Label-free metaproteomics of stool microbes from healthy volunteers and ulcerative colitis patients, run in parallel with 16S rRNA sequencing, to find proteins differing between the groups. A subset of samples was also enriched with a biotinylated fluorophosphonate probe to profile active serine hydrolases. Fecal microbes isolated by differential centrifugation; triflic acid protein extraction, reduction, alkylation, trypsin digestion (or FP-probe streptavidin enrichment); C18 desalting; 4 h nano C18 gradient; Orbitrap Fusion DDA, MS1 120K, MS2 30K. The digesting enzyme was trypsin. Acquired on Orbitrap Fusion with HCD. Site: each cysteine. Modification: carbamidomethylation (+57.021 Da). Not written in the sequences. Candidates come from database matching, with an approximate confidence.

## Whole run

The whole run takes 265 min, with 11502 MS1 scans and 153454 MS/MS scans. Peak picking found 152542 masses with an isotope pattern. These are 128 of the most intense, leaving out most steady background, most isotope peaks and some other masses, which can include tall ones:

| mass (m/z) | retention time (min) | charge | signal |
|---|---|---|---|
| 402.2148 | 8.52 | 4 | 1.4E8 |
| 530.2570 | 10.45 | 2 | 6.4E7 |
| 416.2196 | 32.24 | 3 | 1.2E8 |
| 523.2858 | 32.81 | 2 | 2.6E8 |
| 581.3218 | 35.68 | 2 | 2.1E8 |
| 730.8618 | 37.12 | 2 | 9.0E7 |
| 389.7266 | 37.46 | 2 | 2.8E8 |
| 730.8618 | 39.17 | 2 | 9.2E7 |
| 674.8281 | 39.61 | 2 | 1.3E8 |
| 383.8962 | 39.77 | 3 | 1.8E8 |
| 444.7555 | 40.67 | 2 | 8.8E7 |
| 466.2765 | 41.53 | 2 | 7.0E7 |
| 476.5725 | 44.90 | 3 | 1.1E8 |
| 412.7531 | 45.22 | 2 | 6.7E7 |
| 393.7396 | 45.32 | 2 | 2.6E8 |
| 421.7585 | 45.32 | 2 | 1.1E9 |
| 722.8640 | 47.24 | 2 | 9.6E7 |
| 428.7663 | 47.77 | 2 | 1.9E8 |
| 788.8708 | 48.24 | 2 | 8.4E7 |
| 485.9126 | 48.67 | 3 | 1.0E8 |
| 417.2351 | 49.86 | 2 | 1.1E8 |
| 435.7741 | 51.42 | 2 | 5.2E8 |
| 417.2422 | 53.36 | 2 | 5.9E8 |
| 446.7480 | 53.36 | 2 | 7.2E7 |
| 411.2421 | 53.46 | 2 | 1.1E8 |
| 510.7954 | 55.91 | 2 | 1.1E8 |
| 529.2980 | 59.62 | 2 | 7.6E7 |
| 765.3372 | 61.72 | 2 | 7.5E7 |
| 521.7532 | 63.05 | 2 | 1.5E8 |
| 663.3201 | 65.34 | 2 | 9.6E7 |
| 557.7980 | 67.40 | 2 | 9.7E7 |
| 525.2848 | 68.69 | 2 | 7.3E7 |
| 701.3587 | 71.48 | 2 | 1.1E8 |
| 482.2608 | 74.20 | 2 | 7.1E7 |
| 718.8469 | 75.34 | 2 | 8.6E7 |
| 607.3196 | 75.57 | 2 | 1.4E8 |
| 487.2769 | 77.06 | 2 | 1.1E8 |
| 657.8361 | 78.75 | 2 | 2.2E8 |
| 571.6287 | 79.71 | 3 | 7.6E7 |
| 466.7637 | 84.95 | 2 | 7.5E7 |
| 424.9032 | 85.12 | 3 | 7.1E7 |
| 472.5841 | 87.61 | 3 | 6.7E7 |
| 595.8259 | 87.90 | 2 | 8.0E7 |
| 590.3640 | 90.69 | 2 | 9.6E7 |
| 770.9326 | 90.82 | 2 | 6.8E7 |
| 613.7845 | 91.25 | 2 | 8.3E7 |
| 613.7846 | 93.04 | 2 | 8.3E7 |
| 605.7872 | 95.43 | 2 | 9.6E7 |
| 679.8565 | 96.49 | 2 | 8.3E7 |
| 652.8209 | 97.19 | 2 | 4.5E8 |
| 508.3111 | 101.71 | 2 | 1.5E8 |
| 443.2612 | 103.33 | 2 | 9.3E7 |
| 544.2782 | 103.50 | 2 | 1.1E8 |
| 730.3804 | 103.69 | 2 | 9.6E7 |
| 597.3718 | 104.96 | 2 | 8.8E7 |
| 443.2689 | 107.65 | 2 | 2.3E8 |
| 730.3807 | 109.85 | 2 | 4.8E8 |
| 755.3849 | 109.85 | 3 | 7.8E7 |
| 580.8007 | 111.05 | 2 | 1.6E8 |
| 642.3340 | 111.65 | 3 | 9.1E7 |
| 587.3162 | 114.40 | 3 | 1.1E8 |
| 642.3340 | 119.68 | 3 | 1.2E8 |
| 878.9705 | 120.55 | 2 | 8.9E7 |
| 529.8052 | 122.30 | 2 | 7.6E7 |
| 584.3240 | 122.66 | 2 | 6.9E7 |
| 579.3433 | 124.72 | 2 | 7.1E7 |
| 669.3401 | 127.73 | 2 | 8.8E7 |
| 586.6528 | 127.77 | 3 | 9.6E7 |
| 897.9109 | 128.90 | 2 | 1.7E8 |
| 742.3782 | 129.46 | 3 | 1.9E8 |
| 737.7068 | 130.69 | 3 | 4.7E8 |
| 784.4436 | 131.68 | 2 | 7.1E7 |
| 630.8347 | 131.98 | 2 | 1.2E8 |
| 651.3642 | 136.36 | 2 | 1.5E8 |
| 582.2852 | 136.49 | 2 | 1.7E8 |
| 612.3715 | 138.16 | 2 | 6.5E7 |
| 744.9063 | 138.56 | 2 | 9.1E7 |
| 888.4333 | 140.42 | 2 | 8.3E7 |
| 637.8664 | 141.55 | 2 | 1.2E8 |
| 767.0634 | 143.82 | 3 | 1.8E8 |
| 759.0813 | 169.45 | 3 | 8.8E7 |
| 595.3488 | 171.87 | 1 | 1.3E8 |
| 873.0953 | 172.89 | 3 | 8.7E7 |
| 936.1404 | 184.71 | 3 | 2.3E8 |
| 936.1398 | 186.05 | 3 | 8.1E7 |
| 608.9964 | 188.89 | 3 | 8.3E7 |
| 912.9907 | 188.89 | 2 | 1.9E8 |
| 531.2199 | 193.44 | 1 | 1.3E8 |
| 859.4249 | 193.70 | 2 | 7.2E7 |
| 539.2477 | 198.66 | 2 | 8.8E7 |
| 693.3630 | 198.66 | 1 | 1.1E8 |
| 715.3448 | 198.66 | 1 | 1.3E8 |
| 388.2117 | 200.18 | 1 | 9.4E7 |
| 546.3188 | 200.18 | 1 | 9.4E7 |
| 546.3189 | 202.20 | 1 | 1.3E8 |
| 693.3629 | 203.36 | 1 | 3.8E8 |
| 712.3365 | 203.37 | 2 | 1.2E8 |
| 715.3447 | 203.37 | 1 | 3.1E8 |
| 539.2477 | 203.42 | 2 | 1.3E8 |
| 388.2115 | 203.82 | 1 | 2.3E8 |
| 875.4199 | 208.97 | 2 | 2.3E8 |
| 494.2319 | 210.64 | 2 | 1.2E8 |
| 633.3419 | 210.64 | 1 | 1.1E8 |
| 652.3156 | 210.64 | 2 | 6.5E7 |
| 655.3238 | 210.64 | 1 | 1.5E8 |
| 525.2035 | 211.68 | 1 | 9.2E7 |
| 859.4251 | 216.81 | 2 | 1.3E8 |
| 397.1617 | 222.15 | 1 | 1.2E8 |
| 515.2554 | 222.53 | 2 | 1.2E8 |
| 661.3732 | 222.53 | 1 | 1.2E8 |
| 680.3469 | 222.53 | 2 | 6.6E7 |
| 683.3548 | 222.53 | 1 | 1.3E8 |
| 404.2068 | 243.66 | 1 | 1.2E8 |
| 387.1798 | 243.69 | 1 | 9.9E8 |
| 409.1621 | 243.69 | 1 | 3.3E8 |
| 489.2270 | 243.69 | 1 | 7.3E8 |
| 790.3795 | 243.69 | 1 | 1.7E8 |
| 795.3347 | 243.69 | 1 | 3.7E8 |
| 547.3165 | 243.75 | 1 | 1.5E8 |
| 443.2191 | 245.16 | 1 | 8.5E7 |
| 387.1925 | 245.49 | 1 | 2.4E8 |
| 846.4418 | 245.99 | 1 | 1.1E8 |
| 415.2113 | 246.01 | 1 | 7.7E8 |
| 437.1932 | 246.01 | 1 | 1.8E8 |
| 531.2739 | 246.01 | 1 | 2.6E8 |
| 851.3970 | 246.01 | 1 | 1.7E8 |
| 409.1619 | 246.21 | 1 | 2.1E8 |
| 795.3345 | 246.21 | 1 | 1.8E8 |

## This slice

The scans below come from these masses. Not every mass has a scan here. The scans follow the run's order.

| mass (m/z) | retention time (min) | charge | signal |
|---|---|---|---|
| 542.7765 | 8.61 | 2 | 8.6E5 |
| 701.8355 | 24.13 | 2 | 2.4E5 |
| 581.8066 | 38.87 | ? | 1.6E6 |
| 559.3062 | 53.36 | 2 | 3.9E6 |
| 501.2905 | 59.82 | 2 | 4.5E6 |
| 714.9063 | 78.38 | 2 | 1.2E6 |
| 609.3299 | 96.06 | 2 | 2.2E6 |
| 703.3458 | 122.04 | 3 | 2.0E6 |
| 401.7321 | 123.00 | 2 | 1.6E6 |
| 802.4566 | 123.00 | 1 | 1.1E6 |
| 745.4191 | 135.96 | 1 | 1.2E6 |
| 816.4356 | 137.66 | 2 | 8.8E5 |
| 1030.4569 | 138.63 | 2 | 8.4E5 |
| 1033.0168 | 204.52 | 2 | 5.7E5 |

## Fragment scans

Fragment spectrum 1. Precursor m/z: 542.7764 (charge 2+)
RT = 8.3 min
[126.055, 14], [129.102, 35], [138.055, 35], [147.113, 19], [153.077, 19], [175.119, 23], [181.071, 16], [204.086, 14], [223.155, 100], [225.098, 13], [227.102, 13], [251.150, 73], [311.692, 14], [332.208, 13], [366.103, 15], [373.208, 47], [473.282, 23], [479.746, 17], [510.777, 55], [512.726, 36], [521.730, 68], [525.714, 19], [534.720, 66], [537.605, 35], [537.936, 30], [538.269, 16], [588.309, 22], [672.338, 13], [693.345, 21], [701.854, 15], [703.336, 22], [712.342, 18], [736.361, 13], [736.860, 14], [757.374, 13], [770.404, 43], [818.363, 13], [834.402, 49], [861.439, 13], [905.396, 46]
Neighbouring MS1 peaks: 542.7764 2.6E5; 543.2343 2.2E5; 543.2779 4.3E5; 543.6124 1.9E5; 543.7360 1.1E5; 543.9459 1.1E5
Identified fragments:
147.113 y1 +K
373.208 y3 +PE
834.402 y7
251.150 b2 +HI
712.342 b6
129.102 y1-H2O
770.404 y7-CH4SO
332.208 b3-H2O
223.155 a2
510.777 precursor-CH4SO 2+
Best match: HIVNTM[Oxidation]PEK
Probability: 90%

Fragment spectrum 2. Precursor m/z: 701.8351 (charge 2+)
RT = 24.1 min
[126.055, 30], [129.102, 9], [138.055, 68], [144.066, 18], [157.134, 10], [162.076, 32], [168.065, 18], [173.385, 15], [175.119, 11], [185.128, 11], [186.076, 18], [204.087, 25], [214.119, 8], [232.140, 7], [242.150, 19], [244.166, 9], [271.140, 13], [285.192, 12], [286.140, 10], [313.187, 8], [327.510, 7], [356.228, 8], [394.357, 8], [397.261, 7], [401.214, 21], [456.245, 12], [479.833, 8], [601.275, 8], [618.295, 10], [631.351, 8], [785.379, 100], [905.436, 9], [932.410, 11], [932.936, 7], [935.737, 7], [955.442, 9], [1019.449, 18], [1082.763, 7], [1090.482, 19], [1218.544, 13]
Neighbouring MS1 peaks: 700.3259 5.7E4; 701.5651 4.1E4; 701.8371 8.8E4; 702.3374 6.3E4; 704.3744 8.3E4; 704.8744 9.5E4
Identified fragments:
175.119 y1 +R
401.214 y3 +PE
785.379 y7
932.410 y8 +M[Oxidation]
1019.449 y9 +S
1090.482 y10 +A
1218.544 y12 +GA
185.128 b2 +IA
242.150 b3 +G
313.187 b4 +A
618.295 b7 +ASM[Oxidation]
955.442 y9-CH4SO
157.134 a2
285.192 a4
271.140 int. AGAA
Best match: IAGAASM[Oxidation]PGTEPER
Probability: 99%

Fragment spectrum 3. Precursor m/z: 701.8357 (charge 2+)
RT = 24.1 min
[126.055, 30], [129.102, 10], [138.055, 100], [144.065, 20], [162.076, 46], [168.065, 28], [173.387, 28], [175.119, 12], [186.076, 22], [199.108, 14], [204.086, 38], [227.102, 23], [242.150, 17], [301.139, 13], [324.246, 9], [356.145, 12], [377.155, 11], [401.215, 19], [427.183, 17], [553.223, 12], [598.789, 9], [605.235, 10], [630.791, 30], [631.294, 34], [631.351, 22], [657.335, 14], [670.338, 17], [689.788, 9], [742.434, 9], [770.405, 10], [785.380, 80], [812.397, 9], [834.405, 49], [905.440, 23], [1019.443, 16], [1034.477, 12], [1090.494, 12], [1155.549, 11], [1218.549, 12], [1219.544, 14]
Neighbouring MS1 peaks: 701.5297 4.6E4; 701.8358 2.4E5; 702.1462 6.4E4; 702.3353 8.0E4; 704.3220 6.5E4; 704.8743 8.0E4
The same precursor as scan 2 and at about the same time. Shared peaks include scan 2's b3, y1, y3, y7, y9, y10 and y12.
Identified fragments:
175.119 y1 +R
401.215 y3 +PE
631.294 y5 +TE
785.380 y7 +PG
1019.443 y9 +SM[Oxidation]
1090.494 y10 +A
1218.549 y12 +GA
242.150 b3 +IAG
356.145 int. EPE
1219.544 y12 13C
Best match: IAGAASM[Oxidation]PGTEPER
Probability: 99%

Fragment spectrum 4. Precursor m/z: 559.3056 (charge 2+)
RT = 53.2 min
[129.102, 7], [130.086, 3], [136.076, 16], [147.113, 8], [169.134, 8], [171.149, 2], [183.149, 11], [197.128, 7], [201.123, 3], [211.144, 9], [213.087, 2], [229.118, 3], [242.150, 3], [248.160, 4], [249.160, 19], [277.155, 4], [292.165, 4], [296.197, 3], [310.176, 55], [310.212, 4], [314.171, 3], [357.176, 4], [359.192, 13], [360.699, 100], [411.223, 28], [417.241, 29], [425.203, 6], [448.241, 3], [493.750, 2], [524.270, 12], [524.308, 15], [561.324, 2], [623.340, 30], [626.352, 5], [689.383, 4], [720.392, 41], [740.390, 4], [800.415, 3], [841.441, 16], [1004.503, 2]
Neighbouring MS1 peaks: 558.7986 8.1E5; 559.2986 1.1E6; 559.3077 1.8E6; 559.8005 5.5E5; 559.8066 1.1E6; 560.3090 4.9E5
Identified fragments:
147.113 y1 +K
248.160 y2 +T
448.241 y4 +AE
561.324 y5 +I
689.383 y6 +Q
740.390 b7
129.102 y1-H2O
130.086 y1-NH3
359.192 y3-H2O
800.415 y7-NH3
Best match: ADLQQIAETK isolated at M+1
Probability: 90%

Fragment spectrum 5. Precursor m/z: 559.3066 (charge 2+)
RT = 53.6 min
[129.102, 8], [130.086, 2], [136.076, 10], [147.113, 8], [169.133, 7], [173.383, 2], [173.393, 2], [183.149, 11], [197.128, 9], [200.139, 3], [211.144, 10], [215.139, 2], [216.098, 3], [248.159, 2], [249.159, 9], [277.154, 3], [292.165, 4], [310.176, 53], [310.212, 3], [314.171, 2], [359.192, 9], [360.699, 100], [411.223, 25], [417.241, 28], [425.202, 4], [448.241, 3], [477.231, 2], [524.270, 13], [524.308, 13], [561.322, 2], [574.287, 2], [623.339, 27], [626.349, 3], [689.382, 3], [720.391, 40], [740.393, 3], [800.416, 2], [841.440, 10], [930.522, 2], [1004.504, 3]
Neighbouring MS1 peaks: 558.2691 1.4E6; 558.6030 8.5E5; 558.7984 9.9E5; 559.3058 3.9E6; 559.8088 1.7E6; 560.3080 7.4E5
Identified fragments:
147.113 y1 +K
248.159 y2 +T
448.241 y4 +AE
561.322 y5 +I
689.382 y6 +Q
930.522 y8 +LQ
740.393 b7
129.102 y1-H2O
130.086 y1-NH3
359.192 y3-H2O
800.416 y7-NH3
Best match: ADLQQIAETK isolated at M+1
Probability: 90%

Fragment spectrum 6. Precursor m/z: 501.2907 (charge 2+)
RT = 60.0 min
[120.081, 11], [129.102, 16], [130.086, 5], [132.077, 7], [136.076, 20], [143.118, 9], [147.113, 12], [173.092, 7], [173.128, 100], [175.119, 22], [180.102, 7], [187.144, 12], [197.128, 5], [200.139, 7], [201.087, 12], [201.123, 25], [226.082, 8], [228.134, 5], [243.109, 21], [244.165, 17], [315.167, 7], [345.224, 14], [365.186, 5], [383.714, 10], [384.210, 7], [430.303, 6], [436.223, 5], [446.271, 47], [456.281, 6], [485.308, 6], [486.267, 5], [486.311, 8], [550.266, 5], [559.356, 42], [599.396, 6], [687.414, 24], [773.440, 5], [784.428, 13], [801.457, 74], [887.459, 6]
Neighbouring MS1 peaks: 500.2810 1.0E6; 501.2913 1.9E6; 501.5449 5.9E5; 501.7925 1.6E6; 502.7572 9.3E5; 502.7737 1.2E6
Identified fragments:
175.119 y1 +R
345.224 y3 +GL
446.271 y4 +T
559.356 y5 +I
687.414 y6 +Q
801.457 y7 +N
201.123 b2 +SI
315.167 b3 +N
784.428 y7-NH3
173.128 a2
200.139 int. IN-CO
228.134 int. IN
243.109 int. NQ
Best match: SINQITGLR
Probability: 99%

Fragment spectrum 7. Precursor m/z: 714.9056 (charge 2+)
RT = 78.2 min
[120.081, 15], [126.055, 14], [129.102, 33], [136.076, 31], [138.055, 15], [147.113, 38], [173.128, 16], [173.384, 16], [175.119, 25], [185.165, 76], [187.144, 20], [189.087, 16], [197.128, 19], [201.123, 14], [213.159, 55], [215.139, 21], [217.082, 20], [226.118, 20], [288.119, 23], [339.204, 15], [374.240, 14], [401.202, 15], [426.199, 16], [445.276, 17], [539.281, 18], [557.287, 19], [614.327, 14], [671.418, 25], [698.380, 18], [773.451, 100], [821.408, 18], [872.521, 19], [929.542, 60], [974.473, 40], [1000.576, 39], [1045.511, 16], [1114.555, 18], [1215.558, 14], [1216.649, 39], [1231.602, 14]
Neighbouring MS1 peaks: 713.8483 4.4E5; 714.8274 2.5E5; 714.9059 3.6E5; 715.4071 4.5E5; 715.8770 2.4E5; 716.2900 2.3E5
Identified fragments: no assignments
Best match: unknown

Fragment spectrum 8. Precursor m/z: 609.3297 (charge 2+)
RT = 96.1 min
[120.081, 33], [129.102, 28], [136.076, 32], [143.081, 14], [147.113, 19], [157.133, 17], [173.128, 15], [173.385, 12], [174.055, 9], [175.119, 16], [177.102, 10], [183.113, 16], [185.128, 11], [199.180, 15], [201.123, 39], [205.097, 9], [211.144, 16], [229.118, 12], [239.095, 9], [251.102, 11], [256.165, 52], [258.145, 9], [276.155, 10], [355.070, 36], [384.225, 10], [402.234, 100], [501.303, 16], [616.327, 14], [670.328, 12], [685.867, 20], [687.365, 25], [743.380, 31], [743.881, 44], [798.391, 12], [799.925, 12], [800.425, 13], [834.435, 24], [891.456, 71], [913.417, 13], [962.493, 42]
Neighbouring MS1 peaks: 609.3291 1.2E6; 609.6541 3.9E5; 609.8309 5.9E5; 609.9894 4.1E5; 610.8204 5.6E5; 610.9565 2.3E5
Identified fragments:
147.113 y1 +K
402.234 y4 +PGT
501.303 y5 +V
616.327 y6 +D
687.365 y7 +A
834.435 y8 +F
891.456 y9 +G
962.493 y10 +A
143.081 b2 +AA
256.165 b3 +L
384.225 b5 +AG
129.102 y1-H2O
157.133 int. AL-CO
177.102 int. GF-CO
185.128 int. AL
205.097 int. GF
120.081 F immonium
Best match: AALAGFADVPGTK
Probability: 99%

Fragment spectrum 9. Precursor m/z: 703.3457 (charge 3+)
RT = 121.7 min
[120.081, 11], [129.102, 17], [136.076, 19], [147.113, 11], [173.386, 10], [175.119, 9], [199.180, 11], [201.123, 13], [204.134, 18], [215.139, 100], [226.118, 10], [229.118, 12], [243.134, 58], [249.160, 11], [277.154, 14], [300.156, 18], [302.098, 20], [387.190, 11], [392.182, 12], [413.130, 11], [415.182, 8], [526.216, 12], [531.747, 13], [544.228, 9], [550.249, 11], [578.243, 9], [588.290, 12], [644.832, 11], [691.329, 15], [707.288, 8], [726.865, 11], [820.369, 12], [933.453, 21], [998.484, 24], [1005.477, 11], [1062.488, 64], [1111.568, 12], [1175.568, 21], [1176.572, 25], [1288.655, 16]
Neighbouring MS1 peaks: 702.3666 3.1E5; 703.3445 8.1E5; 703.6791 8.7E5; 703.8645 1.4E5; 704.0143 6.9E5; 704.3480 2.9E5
Identified fragments:
147.113 y1 +K
204.134 y2 +G
1005.477 y9
1062.488 y10 +G
531.747 y10 2+
1175.568 y11 +I
588.290 y11 2+
1288.655 y12 +L
644.832 y12 2+
243.134 b2 +IE
300.156 b3 +G
544.228 b5 +ED
820.369 b7 +LY
933.453 b8 +L
129.102 y1-H2O
998.484 y10-CH4SO
1111.568 y11-CH4SO
526.216 b5-H2O
215.139 a2
201.123 int. DL-CO
229.118 int. DL
249.160 int. LY-CO
277.154 int. LY
302.098 int. GED
392.182 int. DLY
415.182 int. GEDL
136.076 Y immonium
1176.572 y11 13C
Best match: IEGEDLYLIGTSEHSM[Oxidation]IGK
Probability: 98%

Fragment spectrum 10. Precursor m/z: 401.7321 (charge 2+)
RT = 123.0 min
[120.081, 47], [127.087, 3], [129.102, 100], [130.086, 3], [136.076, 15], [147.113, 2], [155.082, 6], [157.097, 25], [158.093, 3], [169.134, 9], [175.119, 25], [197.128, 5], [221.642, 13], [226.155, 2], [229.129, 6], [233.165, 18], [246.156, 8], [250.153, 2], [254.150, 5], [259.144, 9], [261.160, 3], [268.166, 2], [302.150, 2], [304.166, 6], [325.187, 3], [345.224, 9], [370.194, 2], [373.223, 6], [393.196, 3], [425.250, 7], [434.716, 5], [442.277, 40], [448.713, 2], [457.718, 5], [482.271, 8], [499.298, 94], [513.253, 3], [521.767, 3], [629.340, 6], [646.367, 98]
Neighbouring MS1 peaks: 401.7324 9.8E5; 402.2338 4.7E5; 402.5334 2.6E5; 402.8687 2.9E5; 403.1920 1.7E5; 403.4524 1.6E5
Identified fragments:
175.119 y1 +R
246.156 y2 +A
345.224 y3 +V
442.277 y4 +P
221.642 y4 2+
499.298 y5 +G
250.153 y5 2+
646.367 y6 +F
157.097 b1 +[Carbamyl]-I
304.166 b2 +F
158.093 y1-NH3
229.129 y2-NH3
425.250 y4-NH3
482.271 y5-NH3
629.340 y6-NH3
129.102 a1
127.087 int. GP-CO
155.082 int. GP
169.134 int. PV-CO
197.128 int. PV
254.150 int. GPV
268.166 int. PVA
302.150 int. FGP
325.187 int. GPVA
120.081 F immonium
Best match: [Carbamyl]-IFGPVAR
Probability: 90%

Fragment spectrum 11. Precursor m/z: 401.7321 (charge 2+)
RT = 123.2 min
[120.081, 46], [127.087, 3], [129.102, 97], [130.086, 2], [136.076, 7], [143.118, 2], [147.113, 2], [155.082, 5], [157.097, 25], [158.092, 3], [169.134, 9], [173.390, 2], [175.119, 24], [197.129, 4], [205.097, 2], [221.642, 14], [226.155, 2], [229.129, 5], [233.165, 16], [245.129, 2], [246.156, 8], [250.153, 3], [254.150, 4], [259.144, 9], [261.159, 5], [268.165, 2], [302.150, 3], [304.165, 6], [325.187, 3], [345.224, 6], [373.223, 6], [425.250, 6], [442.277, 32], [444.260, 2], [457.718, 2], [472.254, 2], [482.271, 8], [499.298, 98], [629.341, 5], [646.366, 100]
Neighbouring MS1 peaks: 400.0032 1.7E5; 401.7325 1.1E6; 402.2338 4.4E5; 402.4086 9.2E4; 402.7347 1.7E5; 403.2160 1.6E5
Same precursor as scan 10 and at about the same time. The peaks in common include that scan's y1, y2, y3, y4, y4 2+, y5, y5 2+ and y6.
Identified fragments:
175.119 y1 +R
246.156 y2 +A
345.224 y3 +V
442.277 y4 +P
221.642 y4 2+
499.298 y5 +G
250.153 y5 2+
646.366 y6 +F
157.097 b1 +[Carbamyl]-I
304.165 b2 +F
158.092 y1-NH3
229.129 y2-NH3
425.250 y4-NH3
482.271 y5-NH3
629.341 y6-NH3
129.102 a1
127.087 int. GP-CO
155.082 int. GP
169.134 int. PV-CO
197.129 int. PV
205.097 int. FG
254.150 int. GPV
268.165 int. PVA
302.150 int. FGP
325.187 int. GPVA
120.081 F immonium
Best match: [Carbamyl]-IFGPVAR
Probability: 90%

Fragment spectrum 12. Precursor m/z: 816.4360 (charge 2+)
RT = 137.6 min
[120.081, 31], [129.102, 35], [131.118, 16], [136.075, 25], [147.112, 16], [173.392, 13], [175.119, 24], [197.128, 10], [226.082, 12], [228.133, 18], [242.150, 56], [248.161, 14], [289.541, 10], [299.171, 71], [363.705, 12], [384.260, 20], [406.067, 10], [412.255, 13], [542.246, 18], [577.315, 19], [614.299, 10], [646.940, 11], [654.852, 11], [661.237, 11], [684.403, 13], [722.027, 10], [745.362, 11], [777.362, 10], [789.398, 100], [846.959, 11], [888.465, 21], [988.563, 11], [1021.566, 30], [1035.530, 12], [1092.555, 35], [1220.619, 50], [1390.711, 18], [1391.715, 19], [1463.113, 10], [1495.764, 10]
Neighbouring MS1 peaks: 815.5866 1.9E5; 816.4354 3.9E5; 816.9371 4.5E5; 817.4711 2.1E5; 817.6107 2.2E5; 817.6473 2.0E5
Identified fragments:
147.112 y1 +K
248.161 y2 +T
577.315 y5 +TLN[Deamidated]
789.398 y7 +PD
888.465 y8 +V
1035.530 y9 +F
1092.555 y10 +G
1220.619 y12 +GA
1390.711 y14 +GI
242.150 b2 +IQ
299.171 b3 +G
412.255 b4 +I
129.102 y1-H2O
384.260 a4
197.128 int. VP
228.133 int. GIG
542.246 int. PDTLN[Deamidated]
120.081 F immonium
1391.715 y14 13C
Best match: IQGIGAGFVPDTLN[Deamidated]TK
Probability: 95%

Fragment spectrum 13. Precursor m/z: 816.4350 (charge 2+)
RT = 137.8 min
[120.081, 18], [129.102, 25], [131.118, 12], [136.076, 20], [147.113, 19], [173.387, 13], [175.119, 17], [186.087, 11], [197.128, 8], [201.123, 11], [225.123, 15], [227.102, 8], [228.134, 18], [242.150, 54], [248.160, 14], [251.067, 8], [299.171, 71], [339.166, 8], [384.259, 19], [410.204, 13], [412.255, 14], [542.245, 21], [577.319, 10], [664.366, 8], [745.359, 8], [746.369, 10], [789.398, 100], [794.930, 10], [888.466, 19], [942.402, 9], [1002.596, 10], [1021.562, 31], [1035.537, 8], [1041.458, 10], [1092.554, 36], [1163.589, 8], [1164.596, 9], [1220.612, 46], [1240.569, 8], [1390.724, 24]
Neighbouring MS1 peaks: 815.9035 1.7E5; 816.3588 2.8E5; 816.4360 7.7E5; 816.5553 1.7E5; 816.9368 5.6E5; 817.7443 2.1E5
The same precursor as scan 12 and at about the same time. The peaks in common include that scan's y2, y5, y7, y8, y9, y10, y12 and y14.
Identified fragments:
147.113 y1 +K
248.160 y2 +T
577.319 y5 +TLN[Deamidated]
789.398 y7 +PD
888.466 y8 +V
1035.537 y9 +F
1092.554 y10 +G
1163.589 y11 +A
1220.612 y12 +G
1390.724 y14 +GI
242.150 b2 +IQ
299.171 b3 +G
412.255 b4 +I
129.102 y1-H2O
225.123 b2-NH3
384.259 a4
186.087 int. QG
197.128 int. VP
228.134 int. GIG
542.245 int. PDTLN[Deamidated]
120.081 F immonium
1164.596 y11 13C
Best match: IQGIGAGFVPDTLN[Deamidated]TK
Probability: 95%

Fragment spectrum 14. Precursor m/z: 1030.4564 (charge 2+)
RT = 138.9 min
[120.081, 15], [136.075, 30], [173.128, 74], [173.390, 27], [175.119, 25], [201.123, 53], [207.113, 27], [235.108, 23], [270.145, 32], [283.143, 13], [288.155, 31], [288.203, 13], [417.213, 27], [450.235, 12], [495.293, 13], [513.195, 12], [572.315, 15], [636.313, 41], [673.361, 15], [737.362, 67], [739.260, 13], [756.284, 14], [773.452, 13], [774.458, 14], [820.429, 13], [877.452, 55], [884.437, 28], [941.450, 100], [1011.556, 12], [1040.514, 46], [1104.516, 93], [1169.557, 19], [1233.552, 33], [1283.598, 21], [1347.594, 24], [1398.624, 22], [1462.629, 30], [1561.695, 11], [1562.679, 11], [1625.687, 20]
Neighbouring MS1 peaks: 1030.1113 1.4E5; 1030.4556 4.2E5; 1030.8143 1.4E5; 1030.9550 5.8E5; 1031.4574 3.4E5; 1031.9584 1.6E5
Identified fragments:
175.119 y1 +R
288.203 y2 +I
636.313 y5 +SNM[Oxidation]
737.362 y6 +T
884.437 y7 +F
941.450 y8 +G
1104.516 y9 +Y
1233.552 y10 +E
1347.594 y11 +N
1462.629 y12 +D
201.123 b2 +TV
288.155 b3 +S
1625.687 b14
572.315 y5-CH4SO
673.361 y6-CH4SO
820.429 y7-CH4SO
877.452 y8-CH4SO
1040.514 y9-CH4SO
1169.557 y10-CH4SO
1283.598 y11-CH4SO
1398.624 y12-CH4SO
1561.695 y13-CH4SO
270.145 b3-H2O
417.213 b4-H2O
173.128 a2
207.113 int. SF-CO
235.108 int. SF
513.195 int. SFYD
120.081 F immonium
136.075 Y immonium
Best match: TVSFYDNEYGFTSNM[Oxidation]IR
Probability: 99%

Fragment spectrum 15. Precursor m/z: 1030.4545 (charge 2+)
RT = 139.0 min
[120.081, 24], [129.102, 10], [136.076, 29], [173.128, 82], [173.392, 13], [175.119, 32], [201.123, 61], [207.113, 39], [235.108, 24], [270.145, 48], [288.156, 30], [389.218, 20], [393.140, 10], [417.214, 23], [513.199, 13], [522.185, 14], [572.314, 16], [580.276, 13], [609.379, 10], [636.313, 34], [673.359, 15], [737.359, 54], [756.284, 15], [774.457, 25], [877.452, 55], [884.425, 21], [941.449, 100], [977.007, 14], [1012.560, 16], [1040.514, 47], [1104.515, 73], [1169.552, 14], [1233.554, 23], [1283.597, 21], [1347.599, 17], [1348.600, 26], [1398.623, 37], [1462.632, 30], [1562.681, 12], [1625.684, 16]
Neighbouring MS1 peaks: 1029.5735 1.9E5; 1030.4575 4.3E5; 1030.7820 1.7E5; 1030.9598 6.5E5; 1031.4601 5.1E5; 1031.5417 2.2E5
The same precursor as scan 14 and at about the same time. Recurring here: scan 14's y5, y6, y7, y8, y9, y10, y11 and y12.
Identified fragments:
175.119 y1 +R
636.313 y5
737.359 y6 +T
884.425 y7 +F
941.449 y8 +G
1104.515 y9 +Y
1233.554 y10 +E
1347.599 y11 +N
1462.632 y12 +D
201.123 b2 +TV
288.156 b3 +S
1625.684 b14
572.314 y5-CH4SO
673.359 y6-CH4SO
877.452 y8-CH4SO
1040.514 y9-CH4SO
1169.552 y10-CH4SO
1283.597 y11-CH4SO
1398.623 y12-CH4SO
270.145 b3-H2O
417.214 b4-H2O
580.276 b5-H2O
173.128 a2
207.113 int. SF-CO
235.108 int. SF
393.140 int. YDN
513.199 int. SFYD
522.185 int. YDNE
120.081 F immonium
136.076 Y immonium
1348.600 y11 13C
Best match: TVSFYDNEYGFTSNM[Oxidation]IR
Probability: 99%

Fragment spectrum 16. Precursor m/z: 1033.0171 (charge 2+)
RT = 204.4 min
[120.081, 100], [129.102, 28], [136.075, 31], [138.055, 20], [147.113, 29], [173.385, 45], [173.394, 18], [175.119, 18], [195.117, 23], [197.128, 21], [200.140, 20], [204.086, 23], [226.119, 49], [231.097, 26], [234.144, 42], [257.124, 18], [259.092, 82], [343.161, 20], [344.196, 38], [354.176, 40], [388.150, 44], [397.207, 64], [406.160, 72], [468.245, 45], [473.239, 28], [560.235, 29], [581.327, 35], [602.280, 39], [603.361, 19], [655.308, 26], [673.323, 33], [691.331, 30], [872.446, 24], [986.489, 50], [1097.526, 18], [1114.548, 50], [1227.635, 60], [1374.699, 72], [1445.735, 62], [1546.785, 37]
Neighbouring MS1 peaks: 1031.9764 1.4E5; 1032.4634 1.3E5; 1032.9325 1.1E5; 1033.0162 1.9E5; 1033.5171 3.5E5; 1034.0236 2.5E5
Identified fragments:
147.113 y1 +K
234.144 y2 +S
397.207 y3 +Y
468.245 y4 +A
581.327 y5 +L
872.446 y7 +YQ
986.489 y8 +N
1114.548 y9 +Q
1227.635 y10 +L
1374.699 y11 +F
1445.735 y12 +A
1546.785 y13 +T
259.092 b2 +EE
406.160 b3 +F
691.331 b6 +LTA
129.102 y1-H2O
1097.526 y9-NH3
388.150 b3-H2O
602.280 b5-H2O
673.323 b6-H2O
231.097 a2
120.081 F immonium
136.075 Y immonium
Best match: EEFLTAFLQNYQLAYSK
Probability: 99%

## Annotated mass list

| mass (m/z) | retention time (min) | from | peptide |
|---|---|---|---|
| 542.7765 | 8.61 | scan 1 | HIVNTM[Oxidation]PEK |
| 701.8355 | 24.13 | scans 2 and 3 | IAGAASM[Oxidation]PGTEPER |
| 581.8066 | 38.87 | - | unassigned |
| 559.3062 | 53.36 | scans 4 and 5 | ADLQQIAETK isolated at M+1 |
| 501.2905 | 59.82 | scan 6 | SINQITGLR |
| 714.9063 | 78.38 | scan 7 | unassigned |
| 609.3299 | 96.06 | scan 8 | AALAGFADVPGTK |
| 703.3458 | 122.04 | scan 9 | IEGEDLYLIGTSEHSM[Oxidation]IGK |
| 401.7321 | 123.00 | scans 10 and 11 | [Carbamyl]-IFGPVAR |
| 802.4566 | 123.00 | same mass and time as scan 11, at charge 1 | [Carbamyl]-IFGPVAR |
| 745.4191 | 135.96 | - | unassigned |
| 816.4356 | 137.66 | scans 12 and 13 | IQGIGAGFVPDTLN[Deamidated]TK |
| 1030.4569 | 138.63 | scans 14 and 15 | TVSFYDNEYGFTSNM[Oxidation]IR |
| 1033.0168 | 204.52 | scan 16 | EEFLTAFLQNYQLAYSK |